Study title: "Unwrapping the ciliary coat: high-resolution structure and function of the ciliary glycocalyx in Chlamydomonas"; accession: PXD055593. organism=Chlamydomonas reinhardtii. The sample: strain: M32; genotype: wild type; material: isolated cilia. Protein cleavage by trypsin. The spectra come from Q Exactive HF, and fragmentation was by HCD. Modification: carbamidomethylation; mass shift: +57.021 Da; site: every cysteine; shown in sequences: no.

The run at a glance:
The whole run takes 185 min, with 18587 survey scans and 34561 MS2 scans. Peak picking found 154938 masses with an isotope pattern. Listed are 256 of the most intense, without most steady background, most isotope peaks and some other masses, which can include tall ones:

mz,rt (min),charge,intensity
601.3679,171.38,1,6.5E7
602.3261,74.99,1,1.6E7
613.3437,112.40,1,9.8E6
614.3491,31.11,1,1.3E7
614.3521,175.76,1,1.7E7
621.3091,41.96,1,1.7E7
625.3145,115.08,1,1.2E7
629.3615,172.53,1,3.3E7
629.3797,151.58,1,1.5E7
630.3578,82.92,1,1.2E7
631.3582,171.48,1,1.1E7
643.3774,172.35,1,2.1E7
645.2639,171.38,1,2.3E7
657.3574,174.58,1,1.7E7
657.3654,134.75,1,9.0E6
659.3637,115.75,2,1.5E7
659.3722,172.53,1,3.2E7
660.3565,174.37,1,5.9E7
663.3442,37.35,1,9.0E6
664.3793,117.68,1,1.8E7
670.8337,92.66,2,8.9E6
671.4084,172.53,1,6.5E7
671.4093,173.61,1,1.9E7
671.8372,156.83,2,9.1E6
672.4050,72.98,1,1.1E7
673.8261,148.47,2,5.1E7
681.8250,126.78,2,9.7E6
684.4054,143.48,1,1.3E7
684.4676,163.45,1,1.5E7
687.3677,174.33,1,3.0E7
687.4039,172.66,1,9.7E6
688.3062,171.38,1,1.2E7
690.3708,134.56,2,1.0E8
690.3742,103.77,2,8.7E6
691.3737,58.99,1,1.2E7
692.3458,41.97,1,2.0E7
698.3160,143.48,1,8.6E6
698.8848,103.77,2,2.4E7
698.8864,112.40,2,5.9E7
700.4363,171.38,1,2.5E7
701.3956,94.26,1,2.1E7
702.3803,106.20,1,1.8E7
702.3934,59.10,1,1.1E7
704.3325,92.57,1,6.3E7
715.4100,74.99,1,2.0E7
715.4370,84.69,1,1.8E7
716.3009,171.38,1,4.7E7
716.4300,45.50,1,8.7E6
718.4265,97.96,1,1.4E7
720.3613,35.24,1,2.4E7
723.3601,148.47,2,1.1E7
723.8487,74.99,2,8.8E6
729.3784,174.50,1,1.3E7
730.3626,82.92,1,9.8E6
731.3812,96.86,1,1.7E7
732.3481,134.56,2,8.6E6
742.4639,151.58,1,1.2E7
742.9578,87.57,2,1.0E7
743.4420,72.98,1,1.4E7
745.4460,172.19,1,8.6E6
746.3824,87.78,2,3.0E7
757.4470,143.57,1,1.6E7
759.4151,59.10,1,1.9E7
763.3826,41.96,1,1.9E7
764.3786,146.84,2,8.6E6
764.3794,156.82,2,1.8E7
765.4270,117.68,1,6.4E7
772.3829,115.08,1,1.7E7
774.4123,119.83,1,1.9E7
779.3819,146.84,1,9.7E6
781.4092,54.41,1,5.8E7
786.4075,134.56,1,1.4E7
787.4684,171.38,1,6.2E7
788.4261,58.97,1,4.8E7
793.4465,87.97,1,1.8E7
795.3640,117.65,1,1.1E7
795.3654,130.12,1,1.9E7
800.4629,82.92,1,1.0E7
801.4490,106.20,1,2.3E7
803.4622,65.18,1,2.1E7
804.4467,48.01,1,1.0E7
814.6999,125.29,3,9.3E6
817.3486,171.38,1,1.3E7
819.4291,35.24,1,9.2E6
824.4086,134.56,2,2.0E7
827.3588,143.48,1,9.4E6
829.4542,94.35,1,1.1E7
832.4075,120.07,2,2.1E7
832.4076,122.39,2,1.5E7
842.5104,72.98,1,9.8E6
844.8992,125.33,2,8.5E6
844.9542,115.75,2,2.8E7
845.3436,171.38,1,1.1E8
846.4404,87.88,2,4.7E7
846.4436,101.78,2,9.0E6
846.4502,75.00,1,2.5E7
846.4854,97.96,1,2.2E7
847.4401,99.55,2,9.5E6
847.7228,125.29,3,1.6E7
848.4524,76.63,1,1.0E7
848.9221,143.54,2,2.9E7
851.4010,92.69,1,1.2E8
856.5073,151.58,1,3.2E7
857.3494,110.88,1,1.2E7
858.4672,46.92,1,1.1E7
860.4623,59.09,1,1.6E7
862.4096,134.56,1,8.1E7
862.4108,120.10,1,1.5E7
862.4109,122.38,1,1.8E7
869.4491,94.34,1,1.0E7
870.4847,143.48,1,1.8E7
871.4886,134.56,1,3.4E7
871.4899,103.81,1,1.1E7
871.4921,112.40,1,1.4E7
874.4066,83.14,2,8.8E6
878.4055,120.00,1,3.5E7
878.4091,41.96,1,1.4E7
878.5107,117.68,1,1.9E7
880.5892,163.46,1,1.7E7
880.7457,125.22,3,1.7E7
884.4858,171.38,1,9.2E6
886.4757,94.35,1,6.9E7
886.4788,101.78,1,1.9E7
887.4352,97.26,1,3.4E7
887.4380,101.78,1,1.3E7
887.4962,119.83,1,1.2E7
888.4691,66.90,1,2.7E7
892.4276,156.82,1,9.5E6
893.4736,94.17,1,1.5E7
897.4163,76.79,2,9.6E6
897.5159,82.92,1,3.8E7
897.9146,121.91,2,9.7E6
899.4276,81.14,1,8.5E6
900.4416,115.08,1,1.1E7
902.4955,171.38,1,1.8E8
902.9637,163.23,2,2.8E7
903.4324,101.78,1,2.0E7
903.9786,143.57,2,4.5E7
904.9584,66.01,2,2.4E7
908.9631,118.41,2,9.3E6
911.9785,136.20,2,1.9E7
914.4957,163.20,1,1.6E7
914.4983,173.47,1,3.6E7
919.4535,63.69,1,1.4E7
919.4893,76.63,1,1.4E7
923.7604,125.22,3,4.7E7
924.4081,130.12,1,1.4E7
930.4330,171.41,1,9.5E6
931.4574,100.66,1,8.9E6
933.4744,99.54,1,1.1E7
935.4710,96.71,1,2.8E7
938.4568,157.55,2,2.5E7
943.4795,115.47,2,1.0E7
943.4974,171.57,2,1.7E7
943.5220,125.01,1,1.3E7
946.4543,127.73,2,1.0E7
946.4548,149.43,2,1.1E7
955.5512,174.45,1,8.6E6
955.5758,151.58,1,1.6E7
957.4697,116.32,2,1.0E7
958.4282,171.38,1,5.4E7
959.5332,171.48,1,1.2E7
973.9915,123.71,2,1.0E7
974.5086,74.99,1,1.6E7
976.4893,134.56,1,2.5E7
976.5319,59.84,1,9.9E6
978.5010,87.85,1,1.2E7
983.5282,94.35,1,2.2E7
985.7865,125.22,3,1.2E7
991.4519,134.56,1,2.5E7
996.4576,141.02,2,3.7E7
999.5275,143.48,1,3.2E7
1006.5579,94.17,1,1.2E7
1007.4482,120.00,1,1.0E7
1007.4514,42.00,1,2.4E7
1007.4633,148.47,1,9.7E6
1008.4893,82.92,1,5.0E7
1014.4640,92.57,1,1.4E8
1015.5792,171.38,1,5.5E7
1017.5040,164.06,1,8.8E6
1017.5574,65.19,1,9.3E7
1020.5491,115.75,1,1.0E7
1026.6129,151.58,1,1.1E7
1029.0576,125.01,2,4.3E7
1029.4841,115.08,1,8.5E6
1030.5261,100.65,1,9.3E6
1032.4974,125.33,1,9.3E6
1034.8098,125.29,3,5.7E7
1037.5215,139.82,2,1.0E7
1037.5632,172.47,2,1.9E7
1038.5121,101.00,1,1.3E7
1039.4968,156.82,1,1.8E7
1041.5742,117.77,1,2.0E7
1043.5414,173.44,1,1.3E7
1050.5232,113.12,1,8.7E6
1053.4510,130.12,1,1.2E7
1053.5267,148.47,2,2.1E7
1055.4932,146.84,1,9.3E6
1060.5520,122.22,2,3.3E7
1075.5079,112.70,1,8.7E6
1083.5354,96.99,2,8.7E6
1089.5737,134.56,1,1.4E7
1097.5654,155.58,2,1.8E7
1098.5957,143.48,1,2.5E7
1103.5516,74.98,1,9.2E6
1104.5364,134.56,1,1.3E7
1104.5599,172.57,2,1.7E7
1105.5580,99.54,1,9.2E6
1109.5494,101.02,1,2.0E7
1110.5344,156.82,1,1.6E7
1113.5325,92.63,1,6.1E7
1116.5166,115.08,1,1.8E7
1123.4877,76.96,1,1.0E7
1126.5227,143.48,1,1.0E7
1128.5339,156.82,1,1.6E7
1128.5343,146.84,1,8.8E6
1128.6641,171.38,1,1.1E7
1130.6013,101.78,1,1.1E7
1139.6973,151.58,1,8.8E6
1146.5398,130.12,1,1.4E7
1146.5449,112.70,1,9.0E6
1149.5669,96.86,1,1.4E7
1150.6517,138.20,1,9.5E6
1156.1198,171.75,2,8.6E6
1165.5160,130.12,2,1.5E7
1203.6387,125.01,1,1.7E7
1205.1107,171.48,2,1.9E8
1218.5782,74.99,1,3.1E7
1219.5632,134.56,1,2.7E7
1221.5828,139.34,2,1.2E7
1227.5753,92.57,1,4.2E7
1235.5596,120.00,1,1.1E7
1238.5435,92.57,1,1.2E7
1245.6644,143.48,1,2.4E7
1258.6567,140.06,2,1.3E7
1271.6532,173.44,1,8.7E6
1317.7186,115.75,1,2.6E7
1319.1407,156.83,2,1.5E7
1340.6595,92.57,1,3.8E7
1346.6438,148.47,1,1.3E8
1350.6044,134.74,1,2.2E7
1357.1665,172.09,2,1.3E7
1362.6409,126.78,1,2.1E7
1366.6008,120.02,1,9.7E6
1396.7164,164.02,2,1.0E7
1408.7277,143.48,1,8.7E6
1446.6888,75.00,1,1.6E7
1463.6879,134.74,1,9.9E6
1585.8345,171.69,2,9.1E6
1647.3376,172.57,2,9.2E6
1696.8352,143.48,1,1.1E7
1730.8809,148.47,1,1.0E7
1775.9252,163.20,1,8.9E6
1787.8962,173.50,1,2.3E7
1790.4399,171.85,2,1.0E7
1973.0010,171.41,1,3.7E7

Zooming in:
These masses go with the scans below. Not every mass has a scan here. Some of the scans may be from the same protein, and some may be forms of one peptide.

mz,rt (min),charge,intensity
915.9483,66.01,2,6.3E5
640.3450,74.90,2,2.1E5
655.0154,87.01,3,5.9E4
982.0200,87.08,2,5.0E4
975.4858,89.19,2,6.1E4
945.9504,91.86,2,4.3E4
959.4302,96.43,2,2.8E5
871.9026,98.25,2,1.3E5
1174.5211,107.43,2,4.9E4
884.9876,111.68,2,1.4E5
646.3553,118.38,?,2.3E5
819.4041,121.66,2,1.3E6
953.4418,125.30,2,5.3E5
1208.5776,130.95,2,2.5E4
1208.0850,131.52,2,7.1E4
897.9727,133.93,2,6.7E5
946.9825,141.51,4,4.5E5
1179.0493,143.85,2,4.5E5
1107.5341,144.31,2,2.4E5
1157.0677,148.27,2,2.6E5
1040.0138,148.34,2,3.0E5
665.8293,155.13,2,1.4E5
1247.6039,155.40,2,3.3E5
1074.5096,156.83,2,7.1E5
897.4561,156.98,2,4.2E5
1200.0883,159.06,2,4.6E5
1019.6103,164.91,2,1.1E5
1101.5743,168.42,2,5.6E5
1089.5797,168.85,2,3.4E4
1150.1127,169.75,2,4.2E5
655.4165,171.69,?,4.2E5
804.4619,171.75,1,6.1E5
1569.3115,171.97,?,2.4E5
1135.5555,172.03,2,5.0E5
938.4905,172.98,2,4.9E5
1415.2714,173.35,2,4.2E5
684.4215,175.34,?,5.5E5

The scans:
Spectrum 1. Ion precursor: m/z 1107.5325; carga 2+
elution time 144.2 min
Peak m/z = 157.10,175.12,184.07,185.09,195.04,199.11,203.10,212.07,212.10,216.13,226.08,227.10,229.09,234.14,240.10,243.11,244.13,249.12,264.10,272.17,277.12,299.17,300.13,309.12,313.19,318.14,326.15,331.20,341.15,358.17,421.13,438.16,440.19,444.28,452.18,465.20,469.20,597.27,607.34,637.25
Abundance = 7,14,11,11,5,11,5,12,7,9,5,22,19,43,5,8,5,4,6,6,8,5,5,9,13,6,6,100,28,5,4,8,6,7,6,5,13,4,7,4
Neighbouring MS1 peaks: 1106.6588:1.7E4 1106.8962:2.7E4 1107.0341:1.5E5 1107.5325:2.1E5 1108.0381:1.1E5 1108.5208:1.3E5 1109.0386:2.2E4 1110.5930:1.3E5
Matches:
  NNPENQQGLFSTFEYIPSK isolated at M+1: fair, 65%
  NNPEN[Deamidated]QQGLFSTFEYIPSK: speculative, 15%
  another sequence or form: speculative, 20%
The 1 Da shift has two readings: isotope or deamidation.
Fragment assignments, taking the likeliest candidate: y2 at 234.14; y3 at 331.20; y4 at 444.28; y5 at 607.34; b2 at 229.09; b3 at 326.15; y2-H2O at 216.13; y3-H2O at 313.19; b2-NH3 at 212.07; b3-NH3 at 309.12; b4-NH3 at 438.16; int PS-CO at 157.10; int PS at 185.09; int PE-CO at 199.11; int NP at 212.10; int PE at 227.10; int NQ at 243.11; int TF at 249.12; int FE at 277.12; int QGL at 299.17; int NPE at 341.15; int FEY at 440.19; int STFE at 465.20; int PENQ at 469.20

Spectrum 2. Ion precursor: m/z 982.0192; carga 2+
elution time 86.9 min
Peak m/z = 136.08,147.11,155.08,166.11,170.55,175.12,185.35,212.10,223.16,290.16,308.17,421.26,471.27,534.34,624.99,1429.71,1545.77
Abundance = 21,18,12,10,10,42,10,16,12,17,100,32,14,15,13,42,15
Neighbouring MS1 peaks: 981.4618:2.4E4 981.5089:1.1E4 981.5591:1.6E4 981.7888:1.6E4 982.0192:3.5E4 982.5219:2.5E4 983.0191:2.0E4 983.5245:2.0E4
Matches:
  GLHLLPEDRDAEAAGVTAK: good, 90%
Fragment assignments: y1 at 147.11; y14 at 1429.71; b3 at 308.17; b4 at 421.26; b5 at 534.34; b15 at 1545.77; b3-H2O at 290.16

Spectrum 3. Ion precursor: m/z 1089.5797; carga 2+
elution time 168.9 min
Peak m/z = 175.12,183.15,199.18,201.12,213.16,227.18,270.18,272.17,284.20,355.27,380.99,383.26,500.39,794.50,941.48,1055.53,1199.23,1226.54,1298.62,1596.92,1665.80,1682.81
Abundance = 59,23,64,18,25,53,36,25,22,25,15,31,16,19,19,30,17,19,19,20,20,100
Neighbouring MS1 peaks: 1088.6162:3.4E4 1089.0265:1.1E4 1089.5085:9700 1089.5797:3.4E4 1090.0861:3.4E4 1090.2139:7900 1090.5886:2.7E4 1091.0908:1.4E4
Matches:
  LLVGLPSSINENSAANYLFR: good, 90%
Fragment assignments: y1 at 175.12; y8 at 941.48; y9 at 1055.53; y11 at 1298.62; y15 at 1682.81; b2 at 227.18; b4 at 383.26; y15-NH3 at 1665.80; a2 at 199.18; a4 at 355.27; int SI at 201.12; int LV at 213.16; int LVG at 270.18

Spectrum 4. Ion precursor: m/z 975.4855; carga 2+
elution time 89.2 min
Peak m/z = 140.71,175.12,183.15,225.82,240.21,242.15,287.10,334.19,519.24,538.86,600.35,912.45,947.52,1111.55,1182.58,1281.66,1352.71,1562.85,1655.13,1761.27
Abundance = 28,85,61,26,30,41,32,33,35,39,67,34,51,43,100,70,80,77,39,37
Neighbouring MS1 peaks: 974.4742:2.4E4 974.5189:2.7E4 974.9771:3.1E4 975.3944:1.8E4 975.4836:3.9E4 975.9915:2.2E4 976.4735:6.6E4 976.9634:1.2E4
Matches:
  DGNTPLAVAAQSGHEEVVR: good, 90%
Fragment assignments: y1 at 175.12; y8 at 912.45; y10 at 1111.55; y12 at 1281.66; y13 at 1352.71; y15 at 1562.85; b3 at 287.10; b13 at 1182.58; int AVA at 242.15

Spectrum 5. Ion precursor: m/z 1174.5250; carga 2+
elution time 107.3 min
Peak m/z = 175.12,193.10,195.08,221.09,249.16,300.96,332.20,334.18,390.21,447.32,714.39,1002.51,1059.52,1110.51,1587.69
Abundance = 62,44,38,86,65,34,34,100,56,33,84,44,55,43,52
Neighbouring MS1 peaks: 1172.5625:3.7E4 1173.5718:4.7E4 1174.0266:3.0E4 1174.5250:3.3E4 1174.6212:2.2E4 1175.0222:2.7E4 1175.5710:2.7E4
Matches:
  GYIYLSGPEEDTEDM[Oxidation]QLSQR isolated at M+1: tentative, 45%
  another sequence or form: tentative, 55%
Fragment assignments: y1 at 175.12; y3 at 390.21; b2 at 221.09; b3 at 334.18; y6-CH4SO at 714.39; a2 at 193.10

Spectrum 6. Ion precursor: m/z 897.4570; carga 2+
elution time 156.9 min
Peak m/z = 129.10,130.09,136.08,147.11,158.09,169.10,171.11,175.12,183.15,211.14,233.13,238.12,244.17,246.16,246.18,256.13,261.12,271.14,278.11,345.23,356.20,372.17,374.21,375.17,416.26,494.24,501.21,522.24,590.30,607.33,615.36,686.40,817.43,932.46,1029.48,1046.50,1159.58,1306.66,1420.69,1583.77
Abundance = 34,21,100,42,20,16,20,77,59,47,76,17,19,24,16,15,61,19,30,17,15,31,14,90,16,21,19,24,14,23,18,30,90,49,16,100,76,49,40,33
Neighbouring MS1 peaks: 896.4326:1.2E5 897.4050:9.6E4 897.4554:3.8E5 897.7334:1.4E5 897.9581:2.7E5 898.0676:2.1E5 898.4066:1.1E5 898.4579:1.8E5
Matches:
  LPYNFLNDMAAQAVAR: firm, 99%
Fragment assignments: y1 at 175.12; y2 at 246.16; y3 at 345.23; y4 at 416.26; y6 at 615.36; y7 at 686.40; y8 at 817.43; y9 at 932.46; y10 at 1046.50; y11 at 1159.58; y12 at 1306.66; y13 at 1420.69; y14 at 1583.77; b2 at 211.14; b3 at 374.21; y1-NH3 at 158.09; y10-NH3 at 1029.48; b3-H2O at 356.20; a2 at 183.15; int AV at 171.11; int PY-CO at 233.13; int PY at 261.12; int AAQ at 271.14; int YN at 278.11; int PYN at 375.17; int PYNF at 522.24; imm(Y) at 136.08

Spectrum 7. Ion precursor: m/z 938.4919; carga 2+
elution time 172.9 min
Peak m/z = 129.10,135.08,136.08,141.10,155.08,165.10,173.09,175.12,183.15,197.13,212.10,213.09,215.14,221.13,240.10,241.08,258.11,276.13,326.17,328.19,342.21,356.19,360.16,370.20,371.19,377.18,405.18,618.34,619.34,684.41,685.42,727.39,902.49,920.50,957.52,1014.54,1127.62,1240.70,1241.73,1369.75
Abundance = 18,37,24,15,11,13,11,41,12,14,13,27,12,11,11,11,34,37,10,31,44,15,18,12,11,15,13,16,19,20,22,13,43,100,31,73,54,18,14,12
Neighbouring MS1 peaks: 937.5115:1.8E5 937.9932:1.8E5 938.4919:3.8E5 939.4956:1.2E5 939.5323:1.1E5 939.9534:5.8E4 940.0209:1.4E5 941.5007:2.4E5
Matches:
  ETFQEILGPLEQLMAR isolated at M+1: good, 90%
Fragment assignments: y1 at 175.12; y5 at 618.34; y8 at 957.52; y9 at 1014.54; y10 at 1127.62; y11 at 1240.70; y12 at 1369.75; b2-H2O at 213.09; b3-H2O at 360.16; int QEI at 371.19; int TFQ at 377.18; int FQE at 405.18

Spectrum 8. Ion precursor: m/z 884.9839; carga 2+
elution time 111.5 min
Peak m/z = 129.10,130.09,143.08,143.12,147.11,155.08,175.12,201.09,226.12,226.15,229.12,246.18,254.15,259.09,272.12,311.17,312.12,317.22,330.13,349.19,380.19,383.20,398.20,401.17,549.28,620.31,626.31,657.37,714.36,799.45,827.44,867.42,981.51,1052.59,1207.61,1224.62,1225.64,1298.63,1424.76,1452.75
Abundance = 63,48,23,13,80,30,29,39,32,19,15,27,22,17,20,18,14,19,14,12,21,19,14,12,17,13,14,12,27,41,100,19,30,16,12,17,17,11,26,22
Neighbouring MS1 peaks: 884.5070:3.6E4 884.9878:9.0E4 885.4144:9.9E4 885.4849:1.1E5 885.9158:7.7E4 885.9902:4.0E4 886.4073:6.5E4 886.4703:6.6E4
Matches:
  RPEYPALPGVGSVEAVK: firm, 99%
Fragment assignments: y1 at 147.11; y2 at 246.18; y3 at 317.22; b3 at 383.20; b6 at 714.36; b7 at 827.44; b9 at 981.51; b14 at 1452.75; y1-H2O at 129.10; y1-NH3 at 130.09; b12-NH3 at 1207.61; a7 at 799.45; a14 at 1424.76; int PGV at 254.15; int PGVG at 311.17; int PGVGS at 398.20

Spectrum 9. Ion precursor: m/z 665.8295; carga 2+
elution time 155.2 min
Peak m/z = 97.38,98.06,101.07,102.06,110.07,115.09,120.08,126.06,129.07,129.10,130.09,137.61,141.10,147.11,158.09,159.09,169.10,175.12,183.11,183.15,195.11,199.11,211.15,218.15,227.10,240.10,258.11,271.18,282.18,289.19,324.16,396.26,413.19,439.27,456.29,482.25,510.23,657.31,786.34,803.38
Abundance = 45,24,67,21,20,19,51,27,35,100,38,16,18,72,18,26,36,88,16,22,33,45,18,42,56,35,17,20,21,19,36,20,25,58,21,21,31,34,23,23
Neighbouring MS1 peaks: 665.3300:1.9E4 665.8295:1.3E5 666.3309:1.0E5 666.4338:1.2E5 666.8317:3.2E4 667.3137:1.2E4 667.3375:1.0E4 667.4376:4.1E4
Matches:
  PPEWFEQQAAK: firm, 99%
Fragment assignments: y1 at 147.11; y2 at 218.15; y3 at 289.19; b2 at 195.11; b3 at 324.16; b4 at 510.23; b5 at 657.31; b6 at 786.34; y1-H2O at 129.10; y1-NH3 at 130.09; y3-H2O at 271.18; a4 at 482.25; int PEW at 413.19; imm(Q) at 101.07; imm(E) at 102.06; imm(F) at 120.08; imm(W) at 159.09

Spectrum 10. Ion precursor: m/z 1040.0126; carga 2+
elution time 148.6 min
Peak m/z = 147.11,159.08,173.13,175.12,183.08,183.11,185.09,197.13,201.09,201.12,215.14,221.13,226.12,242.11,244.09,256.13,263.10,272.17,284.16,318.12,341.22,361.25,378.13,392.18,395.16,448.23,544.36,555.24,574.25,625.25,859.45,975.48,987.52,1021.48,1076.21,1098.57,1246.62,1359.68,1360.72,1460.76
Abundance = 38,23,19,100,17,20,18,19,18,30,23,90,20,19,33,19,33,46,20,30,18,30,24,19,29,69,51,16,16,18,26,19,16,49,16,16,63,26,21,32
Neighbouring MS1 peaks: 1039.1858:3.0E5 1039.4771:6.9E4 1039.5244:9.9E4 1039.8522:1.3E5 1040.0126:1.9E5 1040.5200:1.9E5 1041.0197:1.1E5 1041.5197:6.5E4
Matches:
  FDDQLTLMQQEADQIRK: firm, 99%
Fragment assignments: y1 at 147.11; y4 at 544.36; y8 at 987.52; y10 at 1246.62; y12 at 1460.76; b2 at 263.10; b3 at 378.13; y9-NH3 at 1098.57

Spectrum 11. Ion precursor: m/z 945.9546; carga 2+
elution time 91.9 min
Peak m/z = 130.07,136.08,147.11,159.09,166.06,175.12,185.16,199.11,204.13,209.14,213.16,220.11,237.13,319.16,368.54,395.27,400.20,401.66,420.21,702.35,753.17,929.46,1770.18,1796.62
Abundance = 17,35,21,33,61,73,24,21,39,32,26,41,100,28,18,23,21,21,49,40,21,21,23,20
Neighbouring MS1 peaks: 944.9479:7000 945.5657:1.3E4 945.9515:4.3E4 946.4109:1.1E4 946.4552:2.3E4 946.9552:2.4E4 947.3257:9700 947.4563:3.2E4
Matches:
  VHYETTGPEIWSATDGK: good, 90%
Fragment assignments: y1 at 147.11; y2 at 204.13; y3 at 319.16; y4 at 420.21; b2 at 237.13; b3 at 400.20; a2 at 209.14; imm(Y) at 136.08; imm(W) at 159.09

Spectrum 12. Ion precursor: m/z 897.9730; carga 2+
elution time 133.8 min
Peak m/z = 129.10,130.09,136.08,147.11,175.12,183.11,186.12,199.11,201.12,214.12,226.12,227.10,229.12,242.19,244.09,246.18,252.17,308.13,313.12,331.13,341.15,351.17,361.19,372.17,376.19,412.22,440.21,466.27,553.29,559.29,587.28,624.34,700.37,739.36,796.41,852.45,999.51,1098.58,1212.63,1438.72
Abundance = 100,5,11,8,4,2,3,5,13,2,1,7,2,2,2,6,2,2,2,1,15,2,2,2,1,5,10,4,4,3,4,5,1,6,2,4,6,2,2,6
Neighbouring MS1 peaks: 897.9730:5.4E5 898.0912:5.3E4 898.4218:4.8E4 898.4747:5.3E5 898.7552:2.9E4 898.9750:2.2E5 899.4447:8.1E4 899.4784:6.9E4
Matches:
  DLKPENVFIDASGYVK: firm, 99%
Fragment assignments: y1 at 147.11; y2 at 246.18; y4 at 466.27; y5 at 553.29; y6 at 624.34; y7 at 739.36; y8 at 852.45; y9 at 999.51; y10 at 1098.58; y11 at 1212.63; y13 at 1438.72; b2 at 229.12; y1-H2O at 129.10; y1-NH3 at 130.09; a2 at 201.12; int SGY at 308.13; int DASG at 331.13; int PEN at 341.15; int NVF at 361.19; int FID at 376.19; int PENV at 440.21; int PENVF at 587.28; int PENVFI at 700.37; imm(Y) at 136.08

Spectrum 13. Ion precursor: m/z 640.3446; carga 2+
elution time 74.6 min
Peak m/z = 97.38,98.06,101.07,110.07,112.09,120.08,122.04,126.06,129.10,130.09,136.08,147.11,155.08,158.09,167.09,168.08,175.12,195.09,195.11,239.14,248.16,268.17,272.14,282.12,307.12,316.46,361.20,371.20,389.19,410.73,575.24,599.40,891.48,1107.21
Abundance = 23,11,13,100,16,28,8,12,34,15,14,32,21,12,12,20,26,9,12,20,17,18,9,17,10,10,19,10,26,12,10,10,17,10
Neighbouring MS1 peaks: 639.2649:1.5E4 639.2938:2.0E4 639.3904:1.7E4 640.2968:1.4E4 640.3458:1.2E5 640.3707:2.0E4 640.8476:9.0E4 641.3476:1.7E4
Matches:
  PPGHPGLFQTTK: fair, 80%
  another sequence or form: speculative, 20%
Fragment assignments: y1 at 147.11; y2 at 248.16; y8 at 891.48; b2 at 195.11; b4 at 389.19; b6 2+ at 272.14; y1-H2O at 129.10; y1-NH3 at 130.09; a4 at 361.20; int PG at 155.08; int GH-CO at 167.09; int GH at 195.09; int PGL at 268.17; imm(Q) at 101.07; imm(H) at 110.07; imm(F) at 120.08

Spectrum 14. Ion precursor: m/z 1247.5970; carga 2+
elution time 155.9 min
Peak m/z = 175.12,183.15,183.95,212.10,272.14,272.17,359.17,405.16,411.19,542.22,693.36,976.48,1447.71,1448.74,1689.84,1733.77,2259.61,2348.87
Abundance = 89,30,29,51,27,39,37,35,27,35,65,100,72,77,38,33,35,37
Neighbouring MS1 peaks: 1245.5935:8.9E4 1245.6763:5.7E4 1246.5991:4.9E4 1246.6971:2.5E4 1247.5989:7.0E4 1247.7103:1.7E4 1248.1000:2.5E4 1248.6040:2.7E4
Matches:
  STTDVGATAGANPFNIPADEEIFR isolated at M+1: good, 85%
  another sequence or form: speculative, 15%
Fragment assignments: y1 at 175.12; y5 at 693.36; y8 at 976.48; y12 at 1447.71; y15 at 1689.84; b4 at 405.16; int NP at 212.10; int NPF at 359.17

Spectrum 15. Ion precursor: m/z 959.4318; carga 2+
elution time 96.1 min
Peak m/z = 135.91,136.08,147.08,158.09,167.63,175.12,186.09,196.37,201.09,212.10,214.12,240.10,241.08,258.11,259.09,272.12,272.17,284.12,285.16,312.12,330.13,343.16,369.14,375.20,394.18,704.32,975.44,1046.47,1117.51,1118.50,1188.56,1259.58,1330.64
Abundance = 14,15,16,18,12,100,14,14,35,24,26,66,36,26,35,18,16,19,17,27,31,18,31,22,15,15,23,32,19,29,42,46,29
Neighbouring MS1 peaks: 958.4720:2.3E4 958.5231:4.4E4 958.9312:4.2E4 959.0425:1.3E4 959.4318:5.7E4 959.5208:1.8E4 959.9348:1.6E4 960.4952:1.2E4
Matches:
  EQEEAAAAAAAAEAEEAER isolated at M+1: firm, 99%
Fragment assignments: y1 at 175.12; y3 at 375.20; y6 at 704.32; y9 at 975.44; y10 at 1046.47; y11 at 1117.51; y12 at 1188.56; y13 at 1259.58; y14 at 1330.64; b2 at 258.11; y1-NH3 at 158.09; b2-H2O at 240.10; b2-NH3 at 241.08; b3-H2O at 369.14; int EA at 201.09; int AAA at 214.12; int EE at 259.09; int EAA at 272.12; int AAAA at 285.16; int EEA-H2O at 312.12; int EEA at 330.13; int EAAA at 343.16

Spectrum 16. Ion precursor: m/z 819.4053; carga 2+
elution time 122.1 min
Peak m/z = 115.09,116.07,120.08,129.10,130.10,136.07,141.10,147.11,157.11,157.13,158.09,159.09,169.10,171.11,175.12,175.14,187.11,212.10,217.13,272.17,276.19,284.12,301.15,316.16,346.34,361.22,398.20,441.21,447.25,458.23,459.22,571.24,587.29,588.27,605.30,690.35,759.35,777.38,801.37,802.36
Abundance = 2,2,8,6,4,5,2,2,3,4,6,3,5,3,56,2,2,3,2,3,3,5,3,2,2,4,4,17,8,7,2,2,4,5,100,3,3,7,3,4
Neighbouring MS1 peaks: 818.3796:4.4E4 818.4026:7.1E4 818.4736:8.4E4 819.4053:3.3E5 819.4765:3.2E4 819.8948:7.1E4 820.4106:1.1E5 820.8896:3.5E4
Matches: unknown

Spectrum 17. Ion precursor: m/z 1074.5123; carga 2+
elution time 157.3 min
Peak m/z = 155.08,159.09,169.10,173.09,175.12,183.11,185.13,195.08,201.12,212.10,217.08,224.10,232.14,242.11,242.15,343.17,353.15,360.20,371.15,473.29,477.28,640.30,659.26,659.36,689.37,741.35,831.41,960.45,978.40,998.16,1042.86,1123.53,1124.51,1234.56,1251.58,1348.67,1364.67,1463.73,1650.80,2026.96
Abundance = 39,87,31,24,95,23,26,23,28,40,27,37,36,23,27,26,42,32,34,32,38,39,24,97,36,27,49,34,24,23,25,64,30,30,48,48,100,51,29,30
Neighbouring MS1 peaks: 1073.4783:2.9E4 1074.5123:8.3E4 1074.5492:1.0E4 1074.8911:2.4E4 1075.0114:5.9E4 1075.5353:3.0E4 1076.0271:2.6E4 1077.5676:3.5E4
Matches:
  AGPGSEWVLQYEGDWIQGR: firm, 99%
Fragment assignments: y1 at 175.12; y2 at 232.14; y3 at 360.20; y4 at 473.29; y5 at 659.36; y7 at 831.41; y8 at 960.45; y9 at 1123.53; y10 at 1251.58; y11 at 1364.67; y12 at 1463.73; y3-NH3 at 343.17; y10-NH3 at 1234.56; int GP at 155.08; int GPG at 212.10; int SE at 217.08; int PGS-H2O at 224.10; int PGS at 242.11; int LQ at 242.15; int PGSE at 371.15; imm(W) at 159.09

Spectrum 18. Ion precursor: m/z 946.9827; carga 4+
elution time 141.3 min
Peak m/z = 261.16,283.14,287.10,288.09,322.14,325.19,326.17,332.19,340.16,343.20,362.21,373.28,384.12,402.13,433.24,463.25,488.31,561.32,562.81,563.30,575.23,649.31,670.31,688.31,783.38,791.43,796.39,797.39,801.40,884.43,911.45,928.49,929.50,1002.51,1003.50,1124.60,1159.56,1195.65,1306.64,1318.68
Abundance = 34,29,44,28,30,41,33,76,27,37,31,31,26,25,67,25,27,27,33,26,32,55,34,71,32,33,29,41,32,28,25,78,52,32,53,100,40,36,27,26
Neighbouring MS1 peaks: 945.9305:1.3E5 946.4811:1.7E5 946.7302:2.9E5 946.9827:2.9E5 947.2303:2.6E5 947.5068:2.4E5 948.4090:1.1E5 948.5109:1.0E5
Matches:
  LQTYGLADNIHYTIGPNAATEASWAPVHNLTTTNK isolated at M+2: tentative, 50%
  another sequence or form: tentative, 50%
Fragment assignments: y2 at 261.16; y3 at 362.21; y4 at 463.25; y7 at 791.43; y8 at 928.49; y10 at 1124.60; y10 2+ at 562.81; y11 at 1195.65; b3 at 343.20; b3-H2O at 325.19; b3-NH3 at 326.17; int PNA at 283.14; int TYG at 322.14; int GPNA at 340.16; int PVHNL at 561.32

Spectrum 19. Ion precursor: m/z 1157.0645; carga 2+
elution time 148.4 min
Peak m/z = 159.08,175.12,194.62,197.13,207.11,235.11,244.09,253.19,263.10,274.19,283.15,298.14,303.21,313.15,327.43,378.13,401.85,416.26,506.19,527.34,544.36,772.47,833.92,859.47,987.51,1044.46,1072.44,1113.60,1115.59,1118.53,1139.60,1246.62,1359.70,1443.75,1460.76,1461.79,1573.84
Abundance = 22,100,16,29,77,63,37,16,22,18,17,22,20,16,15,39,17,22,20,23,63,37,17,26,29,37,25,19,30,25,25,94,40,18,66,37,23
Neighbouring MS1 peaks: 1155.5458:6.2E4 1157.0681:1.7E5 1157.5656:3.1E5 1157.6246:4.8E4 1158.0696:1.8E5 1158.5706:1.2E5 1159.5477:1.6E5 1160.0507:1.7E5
Compared with scan 10, this peptide measures about 234.10 Da heavier. Recurring here: scan 10's y4, y8, y10 and y12.
Matches:
  AYFDDQLTLMQQEADQIRK: firm, 99%
Fragment assignments: y2 at 303.21; y4 at 544.36; y7 at 859.47; y8 at 987.51; y9 at 1115.59; y10 at 1246.62; y11 at 1359.70; y12 at 1460.76; y13 at 1573.84; b2 at 235.11; y4-NH3 at 527.34; y12-NH3 at 1443.75; a2 at 207.11; int DQ at 244.09; int FD at 263.10; int FDD at 378.13; int FDDQ at 506.19

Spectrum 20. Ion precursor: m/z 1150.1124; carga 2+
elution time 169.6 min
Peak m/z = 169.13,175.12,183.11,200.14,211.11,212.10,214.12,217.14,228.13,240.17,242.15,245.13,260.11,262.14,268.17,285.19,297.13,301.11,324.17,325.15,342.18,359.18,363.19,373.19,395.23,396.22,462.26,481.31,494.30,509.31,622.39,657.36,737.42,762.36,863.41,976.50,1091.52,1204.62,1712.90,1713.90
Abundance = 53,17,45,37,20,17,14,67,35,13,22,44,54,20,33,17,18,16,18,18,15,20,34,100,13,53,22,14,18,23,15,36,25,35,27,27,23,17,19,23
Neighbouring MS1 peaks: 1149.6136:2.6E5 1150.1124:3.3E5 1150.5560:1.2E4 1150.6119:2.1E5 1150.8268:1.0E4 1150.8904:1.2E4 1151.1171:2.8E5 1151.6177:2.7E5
Matches:
  LMQVNPGLQLLDLTGNEVTDK isolated at M+1: good, 90%
  LMQVN[Deamidated]PGLQLLDLTGNEVTDK: speculative, 5%
The 1 Da shift has two readings: isotope or deamidation.
Fragment assignments, taking the likeliest candidate: y2 at 262.14; y3 at 363.19; y4 at 462.26; y7 at 762.36; y8 at 863.41; y9 at 976.50; y10 at 1091.52; y11 at 1204.62; y16 at 1712.90; b2 at 245.13; b3 at 373.19; a2 at 217.14; int PGL at 268.17; int GNE at 301.11; int QVN at 342.18; int MQV at 359.18; int PGLQ at 396.22; int PGLQL at 509.31; int PGLQLL at 622.39; y16 isotope at 1713.90

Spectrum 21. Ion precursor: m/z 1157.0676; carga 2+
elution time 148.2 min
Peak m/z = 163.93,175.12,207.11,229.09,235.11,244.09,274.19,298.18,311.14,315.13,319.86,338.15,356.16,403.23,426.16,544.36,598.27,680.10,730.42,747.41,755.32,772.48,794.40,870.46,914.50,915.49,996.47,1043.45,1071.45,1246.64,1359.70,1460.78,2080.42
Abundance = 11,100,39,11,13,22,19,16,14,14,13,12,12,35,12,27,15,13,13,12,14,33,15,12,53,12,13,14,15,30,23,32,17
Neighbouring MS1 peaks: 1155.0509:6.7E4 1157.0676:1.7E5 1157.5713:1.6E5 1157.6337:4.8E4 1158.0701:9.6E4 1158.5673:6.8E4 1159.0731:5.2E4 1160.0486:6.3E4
Same precursor as scan 19 and at about the same time. Shared peaks include that scan's b2, y4, y10, y11 and y12.
Matches:
  AYFDDQLTLMQQEADQIRK: good, 90%
Fragment assignments: y4 at 544.36; y6 at 730.42; y10 at 1246.64; y11 at 1359.70; y12 at 1460.78; b2 at 235.11; a2 at 207.11

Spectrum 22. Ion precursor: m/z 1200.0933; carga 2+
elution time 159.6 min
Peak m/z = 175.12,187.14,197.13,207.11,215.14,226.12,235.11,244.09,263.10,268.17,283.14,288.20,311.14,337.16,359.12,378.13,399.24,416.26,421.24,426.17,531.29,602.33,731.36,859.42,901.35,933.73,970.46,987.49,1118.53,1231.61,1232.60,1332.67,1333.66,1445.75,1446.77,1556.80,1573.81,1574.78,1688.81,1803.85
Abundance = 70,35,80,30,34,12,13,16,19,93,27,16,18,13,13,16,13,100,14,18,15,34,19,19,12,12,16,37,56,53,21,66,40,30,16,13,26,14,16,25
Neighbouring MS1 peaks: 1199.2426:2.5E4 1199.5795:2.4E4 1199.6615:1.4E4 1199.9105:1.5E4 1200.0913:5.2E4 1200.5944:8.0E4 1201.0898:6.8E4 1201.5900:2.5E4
Matches:
  LTAYFDDQLTLMQQEADQIR: firm, 99%
Fragment assignments: y1 at 175.12; y2 at 288.20; y3 at 416.26; y4 at 531.29; y5 at 602.33; y6 at 731.36; y7 at 859.42; y8 at 987.49; y9 at 1118.53; y10 at 1231.61; y11 at 1332.67; y12 at 1445.75; y13 at 1573.81; y14 at 1688.81; y15 at 1803.85; b2 at 215.14; y3-NH3 at 399.24; y8-NH3 at 970.46; b2-H2O at 197.13; b3-H2O at 268.17; a2 at 187.14; int AY-CO at 207.11; int AY at 235.11; int DQ at 244.09; int FD at 263.10; int YF-CO at 283.14; int YF at 311.14; int DDQ at 359.12; int FDD at 378.13; int YFD at 426.17

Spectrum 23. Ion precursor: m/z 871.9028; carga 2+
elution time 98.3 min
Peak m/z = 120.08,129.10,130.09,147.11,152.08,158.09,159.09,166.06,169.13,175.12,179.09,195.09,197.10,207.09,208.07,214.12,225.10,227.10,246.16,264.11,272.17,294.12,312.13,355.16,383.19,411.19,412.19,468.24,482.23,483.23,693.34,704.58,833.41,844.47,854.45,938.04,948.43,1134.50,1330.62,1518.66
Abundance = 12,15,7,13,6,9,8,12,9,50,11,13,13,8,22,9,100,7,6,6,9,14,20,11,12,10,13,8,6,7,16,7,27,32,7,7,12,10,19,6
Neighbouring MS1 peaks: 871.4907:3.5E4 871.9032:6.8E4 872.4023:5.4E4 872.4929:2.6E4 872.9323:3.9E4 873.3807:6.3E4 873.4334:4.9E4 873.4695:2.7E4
Matches:
  SHSTPVADDWNWTAR: firm, 99%
Fragment assignments: y1 at 175.12; y2 at 246.16; y6 at 833.41; y7 at 948.43; y9 at 1134.50; y11 at 1330.62; b2 at 225.10; b3 at 312.13; y1-NH3 at 158.09; b2-H2O at 207.09; b3-H2O at 294.12; a2 at 197.10; int PVAD at 383.19; imm(W) at 159.09

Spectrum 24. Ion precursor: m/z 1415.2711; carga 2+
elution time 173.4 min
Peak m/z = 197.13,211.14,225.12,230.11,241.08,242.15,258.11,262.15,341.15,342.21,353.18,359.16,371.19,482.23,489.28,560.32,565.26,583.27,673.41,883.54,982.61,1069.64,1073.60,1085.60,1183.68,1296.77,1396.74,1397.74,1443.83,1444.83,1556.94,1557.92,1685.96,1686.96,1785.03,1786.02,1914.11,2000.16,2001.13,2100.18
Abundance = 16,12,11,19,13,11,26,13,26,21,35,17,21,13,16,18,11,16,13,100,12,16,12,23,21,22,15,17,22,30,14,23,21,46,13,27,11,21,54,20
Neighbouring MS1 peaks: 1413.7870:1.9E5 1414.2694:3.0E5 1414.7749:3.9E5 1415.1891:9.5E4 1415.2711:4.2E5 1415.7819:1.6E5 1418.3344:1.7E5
Matches:
  ELQETQVSQ[Deamidated]VELFLNSVPILANLSR isolated at M+1: fair, 80%
  ELQETQVSQVELFLNSVPILANLSR isolated at M+2: speculative, 10%
The 1 Da shift has two readings: isotope or deamidation.
Fragment assignments, taking the likeliest candidate: y2 at 262.15; y4 at 489.28; y5 at 560.32; y6 at 673.41; y8 at 883.54; y9 at 982.61; y10 at 1069.64; y11 at 1183.68; y12 at 1296.77; y13 at 1443.83; y14 at 1556.94; y15 at 1685.96; y16 at 1785.03; y18 at 2001.13; y19 at 2100.18; b3 at 371.19; b2-H2O at 225.12; b3-H2O at 353.18; b4-H2O at 482.23; b5-H2O at 583.27; int VP at 197.13; int PI at 211.14; int TQ at 230.11; int LQ at 242.15; int QE at 258.11; int QET-H2O at 341.15; int VEL at 342.21; int QET at 359.16; y13 isotope at 1444.83; y15 isotope at 1686.96; y16 isotope at 1786.02

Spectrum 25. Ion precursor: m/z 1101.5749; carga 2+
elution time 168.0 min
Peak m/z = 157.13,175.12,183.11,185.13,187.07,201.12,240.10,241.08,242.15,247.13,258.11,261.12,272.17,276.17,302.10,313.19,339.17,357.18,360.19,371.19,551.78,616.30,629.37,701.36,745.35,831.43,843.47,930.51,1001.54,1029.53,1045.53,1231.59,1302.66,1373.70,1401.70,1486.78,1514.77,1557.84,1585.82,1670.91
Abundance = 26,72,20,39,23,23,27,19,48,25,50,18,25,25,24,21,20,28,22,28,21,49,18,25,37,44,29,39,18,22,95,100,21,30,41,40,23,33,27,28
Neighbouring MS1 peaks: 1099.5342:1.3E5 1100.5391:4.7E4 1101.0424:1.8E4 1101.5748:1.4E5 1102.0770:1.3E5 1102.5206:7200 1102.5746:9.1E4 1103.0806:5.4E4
Matches:
  SDLRPYVVDGEVALALQEVE: good, 90%
Fragment assignments: y2 at 247.13; b7 at 831.43; b8 at 930.51; b9 at 1045.53; b10 2+ at 551.78; b11 at 1231.59; b11 2+ at 616.30; b13 at 1401.70; b13 2+ at 701.36; b14 at 1514.77; b15 at 1585.82; a13 at 1373.70; a14 at 1486.78; int DGE at 302.10; int ALQ at 313.19; int QEV-H2O at 339.17; int QEV at 357.18; int PYV at 360.19; int LQE at 371.19

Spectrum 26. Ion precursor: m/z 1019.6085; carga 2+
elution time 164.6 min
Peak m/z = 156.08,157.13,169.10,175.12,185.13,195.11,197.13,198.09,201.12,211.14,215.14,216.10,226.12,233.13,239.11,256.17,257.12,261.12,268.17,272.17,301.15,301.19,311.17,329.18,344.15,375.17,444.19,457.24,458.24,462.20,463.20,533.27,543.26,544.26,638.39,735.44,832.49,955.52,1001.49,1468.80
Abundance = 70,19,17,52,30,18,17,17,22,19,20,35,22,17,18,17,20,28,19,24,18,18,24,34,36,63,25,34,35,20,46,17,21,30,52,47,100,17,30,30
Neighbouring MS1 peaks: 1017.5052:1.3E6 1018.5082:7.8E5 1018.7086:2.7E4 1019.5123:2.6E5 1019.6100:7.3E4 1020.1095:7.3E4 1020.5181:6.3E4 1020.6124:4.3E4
Matches:
  NTLLLDAGPLVVPPPPTPVK: good, 90%
Fragment assignments: y6 at 638.39; y7 at 735.44; y8 at 832.49; b2 at 216.10; b3 at 329.18; b2-H2O at 198.09; b3-H2O at 311.17; a3 at 301.19; int AGP at 226.12; int GPL at 268.17

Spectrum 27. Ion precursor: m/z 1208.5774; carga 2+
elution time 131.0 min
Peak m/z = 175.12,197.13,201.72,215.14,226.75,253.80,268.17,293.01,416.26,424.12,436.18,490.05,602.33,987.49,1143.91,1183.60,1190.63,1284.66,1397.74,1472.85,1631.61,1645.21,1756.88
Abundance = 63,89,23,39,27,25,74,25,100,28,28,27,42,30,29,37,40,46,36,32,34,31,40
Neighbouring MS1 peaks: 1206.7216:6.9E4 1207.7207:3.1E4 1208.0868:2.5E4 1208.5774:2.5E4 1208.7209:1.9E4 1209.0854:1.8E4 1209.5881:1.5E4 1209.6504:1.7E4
Matches:
  LTAYFDDQLTLM[Oxidation]QQEADQIR isolated at M+1: tentative, 60%
  LTAYFDDQ[Deamidated]LTLM[Oxidation]QQEADQIR: speculative, 30%
The 1 Da shift has two readings: isotope or deamidation.
Fragment assignments, taking the likeliest candidate: y1 at 175.12; y3 at 416.26; y5 at 602.33; y8 at 987.49; b2 at 215.14; y11-CH4SO at 1284.66; y12-CH4SO at 1397.74; b2-H2O at 197.13; b3-H2O at 268.17

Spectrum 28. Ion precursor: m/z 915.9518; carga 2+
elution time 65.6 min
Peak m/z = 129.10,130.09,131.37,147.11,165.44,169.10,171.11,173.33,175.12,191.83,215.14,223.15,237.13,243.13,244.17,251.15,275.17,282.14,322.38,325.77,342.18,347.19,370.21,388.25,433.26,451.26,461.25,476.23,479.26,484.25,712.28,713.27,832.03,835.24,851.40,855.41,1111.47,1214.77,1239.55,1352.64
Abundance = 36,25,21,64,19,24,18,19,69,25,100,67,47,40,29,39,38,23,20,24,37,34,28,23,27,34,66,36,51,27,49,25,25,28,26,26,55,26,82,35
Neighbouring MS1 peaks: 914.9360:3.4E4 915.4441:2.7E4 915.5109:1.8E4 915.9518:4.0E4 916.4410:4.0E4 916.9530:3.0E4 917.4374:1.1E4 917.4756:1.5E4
Matches: unknown

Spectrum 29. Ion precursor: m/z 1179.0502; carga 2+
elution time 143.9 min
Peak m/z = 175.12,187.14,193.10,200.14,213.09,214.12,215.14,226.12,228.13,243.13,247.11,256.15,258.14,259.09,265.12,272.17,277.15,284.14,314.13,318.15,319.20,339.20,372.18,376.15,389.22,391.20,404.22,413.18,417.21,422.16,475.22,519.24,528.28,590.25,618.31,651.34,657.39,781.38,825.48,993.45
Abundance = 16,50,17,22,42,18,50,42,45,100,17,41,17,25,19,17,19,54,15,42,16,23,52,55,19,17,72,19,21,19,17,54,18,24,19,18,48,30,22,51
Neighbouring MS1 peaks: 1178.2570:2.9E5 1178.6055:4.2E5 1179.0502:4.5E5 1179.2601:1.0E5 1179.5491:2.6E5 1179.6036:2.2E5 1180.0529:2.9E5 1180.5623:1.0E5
Matches:
  LEEYLNLAEGMTPDYVDGAEK: good, 90%
Fragment assignments: y4 at 404.22; y5 at 519.24; y6 at 618.31; y7 at 781.38; y9 at 993.45; b2 at 243.13; b3 at 372.18; y2-H2O at 258.14; a2 at 215.14; int TPD at 314.13; int PDY at 376.15; int YLN at 391.20; int EEY at 422.16; int PDYV at 475.22; int PDYVD at 590.25

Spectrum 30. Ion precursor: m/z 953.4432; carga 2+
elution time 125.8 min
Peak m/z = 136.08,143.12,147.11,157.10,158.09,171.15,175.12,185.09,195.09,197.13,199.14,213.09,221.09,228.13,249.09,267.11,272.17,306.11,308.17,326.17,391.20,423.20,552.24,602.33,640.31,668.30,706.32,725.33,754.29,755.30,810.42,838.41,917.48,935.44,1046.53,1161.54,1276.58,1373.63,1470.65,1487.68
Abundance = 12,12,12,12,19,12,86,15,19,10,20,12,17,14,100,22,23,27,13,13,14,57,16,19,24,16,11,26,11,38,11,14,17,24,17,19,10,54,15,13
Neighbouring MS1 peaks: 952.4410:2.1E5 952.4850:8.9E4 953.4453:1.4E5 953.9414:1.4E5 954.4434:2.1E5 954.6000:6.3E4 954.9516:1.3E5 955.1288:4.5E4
Matches:
  M[Oxidation]TGINPDDEMAIAENLR: firm, 99%
Fragment assignments: y1 at 175.12; y5 at 602.33; y8 at 917.48; y9 at 1046.53; y10 at 1161.54; y11 at 1276.58; y12 at 1373.63; y13 at 1487.68; b2 at 249.09; b3 at 306.11; y1-NH3 at 158.09; y13-NH3 at 1470.65; b2-CH4SO at 185.09; a2 at 221.09; int PD at 213.09; int IN at 228.13

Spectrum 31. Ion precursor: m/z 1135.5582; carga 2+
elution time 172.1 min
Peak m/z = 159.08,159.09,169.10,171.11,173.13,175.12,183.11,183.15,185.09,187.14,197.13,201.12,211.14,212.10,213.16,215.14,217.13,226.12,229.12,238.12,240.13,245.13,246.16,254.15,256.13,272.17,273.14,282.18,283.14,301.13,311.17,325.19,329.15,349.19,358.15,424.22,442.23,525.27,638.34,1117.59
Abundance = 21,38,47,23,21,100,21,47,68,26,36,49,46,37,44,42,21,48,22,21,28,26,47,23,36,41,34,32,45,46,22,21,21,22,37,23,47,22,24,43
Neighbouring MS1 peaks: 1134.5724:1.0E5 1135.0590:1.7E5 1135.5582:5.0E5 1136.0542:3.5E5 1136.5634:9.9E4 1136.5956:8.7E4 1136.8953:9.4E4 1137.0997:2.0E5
Matches: no peptide assigned

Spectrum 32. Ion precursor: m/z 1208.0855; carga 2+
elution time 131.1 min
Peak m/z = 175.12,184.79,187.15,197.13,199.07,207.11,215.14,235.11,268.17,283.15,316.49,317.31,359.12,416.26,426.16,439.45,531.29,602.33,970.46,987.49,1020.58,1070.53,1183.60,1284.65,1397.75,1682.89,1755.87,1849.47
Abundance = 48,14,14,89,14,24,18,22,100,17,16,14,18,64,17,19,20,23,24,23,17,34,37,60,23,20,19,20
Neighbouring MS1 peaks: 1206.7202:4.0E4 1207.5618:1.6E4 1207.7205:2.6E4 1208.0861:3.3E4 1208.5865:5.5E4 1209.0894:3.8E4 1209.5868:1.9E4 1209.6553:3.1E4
Relative to scan 22, the neutral mass is about 15.98 Da heavier. Recurring here: that scan's b2, y1, y3, y4, y5 and y8.
Matches:
  LTAYFDDQLTLM[Oxidation]QQEADQIR: good, 90%
Fragment assignments: y1 at 175.12; y3 at 416.26; y4 at 531.29; y5 at 602.33; y8 at 987.49; b2 at 215.14; y8-NH3 at 970.46; y9-CH4SO at 1070.53; y11-CH4SO at 1284.65; b2-H2O at 197.13; b3-H2O at 268.17; a2 at 187.15; int AY-CO at 207.11; int AY at 235.11; int DDQ at 359.12; int YFD at 426.16

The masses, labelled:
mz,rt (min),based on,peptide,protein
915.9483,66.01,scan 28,unlabelled,-
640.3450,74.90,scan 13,PPGHPGLFQTTK (uncertain),"Uncharacterized protein (A8HSW0), if the peptide is right"
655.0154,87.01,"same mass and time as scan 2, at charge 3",GLHLLPEDRDAEAAGVTAK,IC97/Casc1 N-terminal domain-containing protein (A0A2K3CYR5)
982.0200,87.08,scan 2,GLHLLPEDRDAEAAGVTAK,IC97/Casc1 N-terminal domain-containing protein (A0A2K3CYR5)
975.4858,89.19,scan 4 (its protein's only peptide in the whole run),DGNTPLAVAAQSGHEEVVR,Uncharacterized protein (A0A2K3E846) (rests on one peptide)
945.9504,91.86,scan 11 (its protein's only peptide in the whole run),VHYETTGPEIWSATDGK,Cysteine synthase (A8ISA9) (rests on one peptide)
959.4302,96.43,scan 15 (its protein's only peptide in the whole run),EQEEAAAAAAAAEAEEAER isolated at M+1,Central apparatus associated protein C1a-34 (Q45QX4) (rests on one peptide)
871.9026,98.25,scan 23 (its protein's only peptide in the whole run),SHSTPVADDWNWTAR,Uncharacterized protein (A8JB52) (rests on one peptide)
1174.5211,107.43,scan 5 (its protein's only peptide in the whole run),GYIYLSGPEEDTEDM[Oxidation]QLSQR isolated at M+1 (only a guess),"Uncharacterized protein (A0A2K3DVV8), if the peptide is right (rests on one peptide)"
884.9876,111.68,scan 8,RPEYPALPGVGSVEAVK,IC97/Casc1 N-terminal domain-containing protein (A0A2K3CYR5)
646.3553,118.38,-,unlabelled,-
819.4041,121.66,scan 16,unlabelled,-
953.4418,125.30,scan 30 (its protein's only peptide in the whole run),M[Oxidation]TGINPDDEMAIAENLR,Flagellar associated protein (A0A2K3E7N9) (rests on one peptide)
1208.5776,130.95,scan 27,LTAYFDDQLTLM[Oxidation]QQEADQIR isolated at M+1 (uncertain),RIB43a
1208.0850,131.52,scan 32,LTAYFDDQLTLM[Oxidation]QQEADQIR,RIB43a
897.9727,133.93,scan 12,DLKPENVFIDASGYVK,CL-PK2
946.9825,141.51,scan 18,LQTYGLADNIHYTIGPNAATEASWAPVHNLTTTNK isolated at M+2 (uncertain),"Uncharacterized protein (A8HSW0), if the peptide is right"
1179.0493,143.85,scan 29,LEEYLNLAEGMTPDYVDGAEK,FAP100
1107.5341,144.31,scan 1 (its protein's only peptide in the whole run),NNPENQQGLFSTFEYIPSK isolated at M+1 (uncertain),"Uncharacterized protein (A0A2K3DVV8), if the peptide is right (rests on one peptide)"
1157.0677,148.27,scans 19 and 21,AYFDDQLTLMQQEADQIRK,RIB43a
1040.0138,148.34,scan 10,FDDQLTLMQQEADQIRK,RIB43a
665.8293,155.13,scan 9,PPEWFEQQAAK,FAP100
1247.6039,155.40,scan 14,STTDVGATAGANPFNIPADEEIFR isolated at M+1,FAP100
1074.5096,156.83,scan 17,AGPGSEWVLQYEGDWIQGR,Uncharacterized protein (A0A2K3CZD8)
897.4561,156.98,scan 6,LPYNFLNDMAAQAVAR,Flagellar associated protein (A0A2K3DES5)
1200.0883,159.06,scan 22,LTAYFDDQLTLMQQEADQIR,RIB43a
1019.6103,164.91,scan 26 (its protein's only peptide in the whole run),NTLLLDAGPLVVPPPPTPVK,TIR domain-containing protein (A0A2K3E2G5) (rests on one peptide)
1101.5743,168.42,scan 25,SDLRPYVVDGEVALALQEVE,Flagellar associated protein (A0A2K3DES5)
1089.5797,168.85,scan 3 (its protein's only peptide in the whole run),LLVGLPSSINENSAANYLFR,C-type lectin domain-containing protein (A0A2K3DMC4) (rests on one peptide)
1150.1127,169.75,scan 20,LMQVNPGLQLLDLTGNEVTDK isolated at M+1,Flagellar associated protein (A0A2K3DES5)
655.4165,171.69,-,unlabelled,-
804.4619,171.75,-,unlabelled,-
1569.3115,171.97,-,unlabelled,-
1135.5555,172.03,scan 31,unlabelled,-
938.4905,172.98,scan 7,ETFQEILGPLEQLMAR isolated at M+1,CL-PK2
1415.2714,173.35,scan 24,ELQETQVSQ[Deamidated]VELFLNSVPILANLSR isolated at M+1 (uncertain),CL-PK2
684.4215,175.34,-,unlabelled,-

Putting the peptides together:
- Scans 2 and 8: 2 peptides of IC97/Casc1 N-terminal domain-containing protein (CHLRE_14g631200v5, A0A2K3CYR5). These scans cover residues 565-583 and 674-690 of its 760 residues.
- Scans 6, 20 and 25: 3 peptides of Flagellar associated protein (CHLRE_09g397993v5, A0A2K3DES5). These scans cover residues 21-57 and 316-335 of its 335 residues.
- Scans 7, 12 and 24: 3 peptides of cGMP-dependent protein kinase (CL-PK2, Q9FXQ0). These scans cover residues 164-188, 278-293 and 520-535 of its 718 residues.
- Scans 9, 14 and 29: 3 peptides of Cilia- and flagella-associated protein 100 (FAP100, A8I4E9). These scans cover residues 17-40, 235-245 and 477-497 of its 576 residues.
- Scans 10, 19, 21, 22, 27 and 32: 3 peptides of Flagellar protofilament ribbon protein (RIB43a, Q9M6B0). These scans cover residues 58-78 of its 367 residues.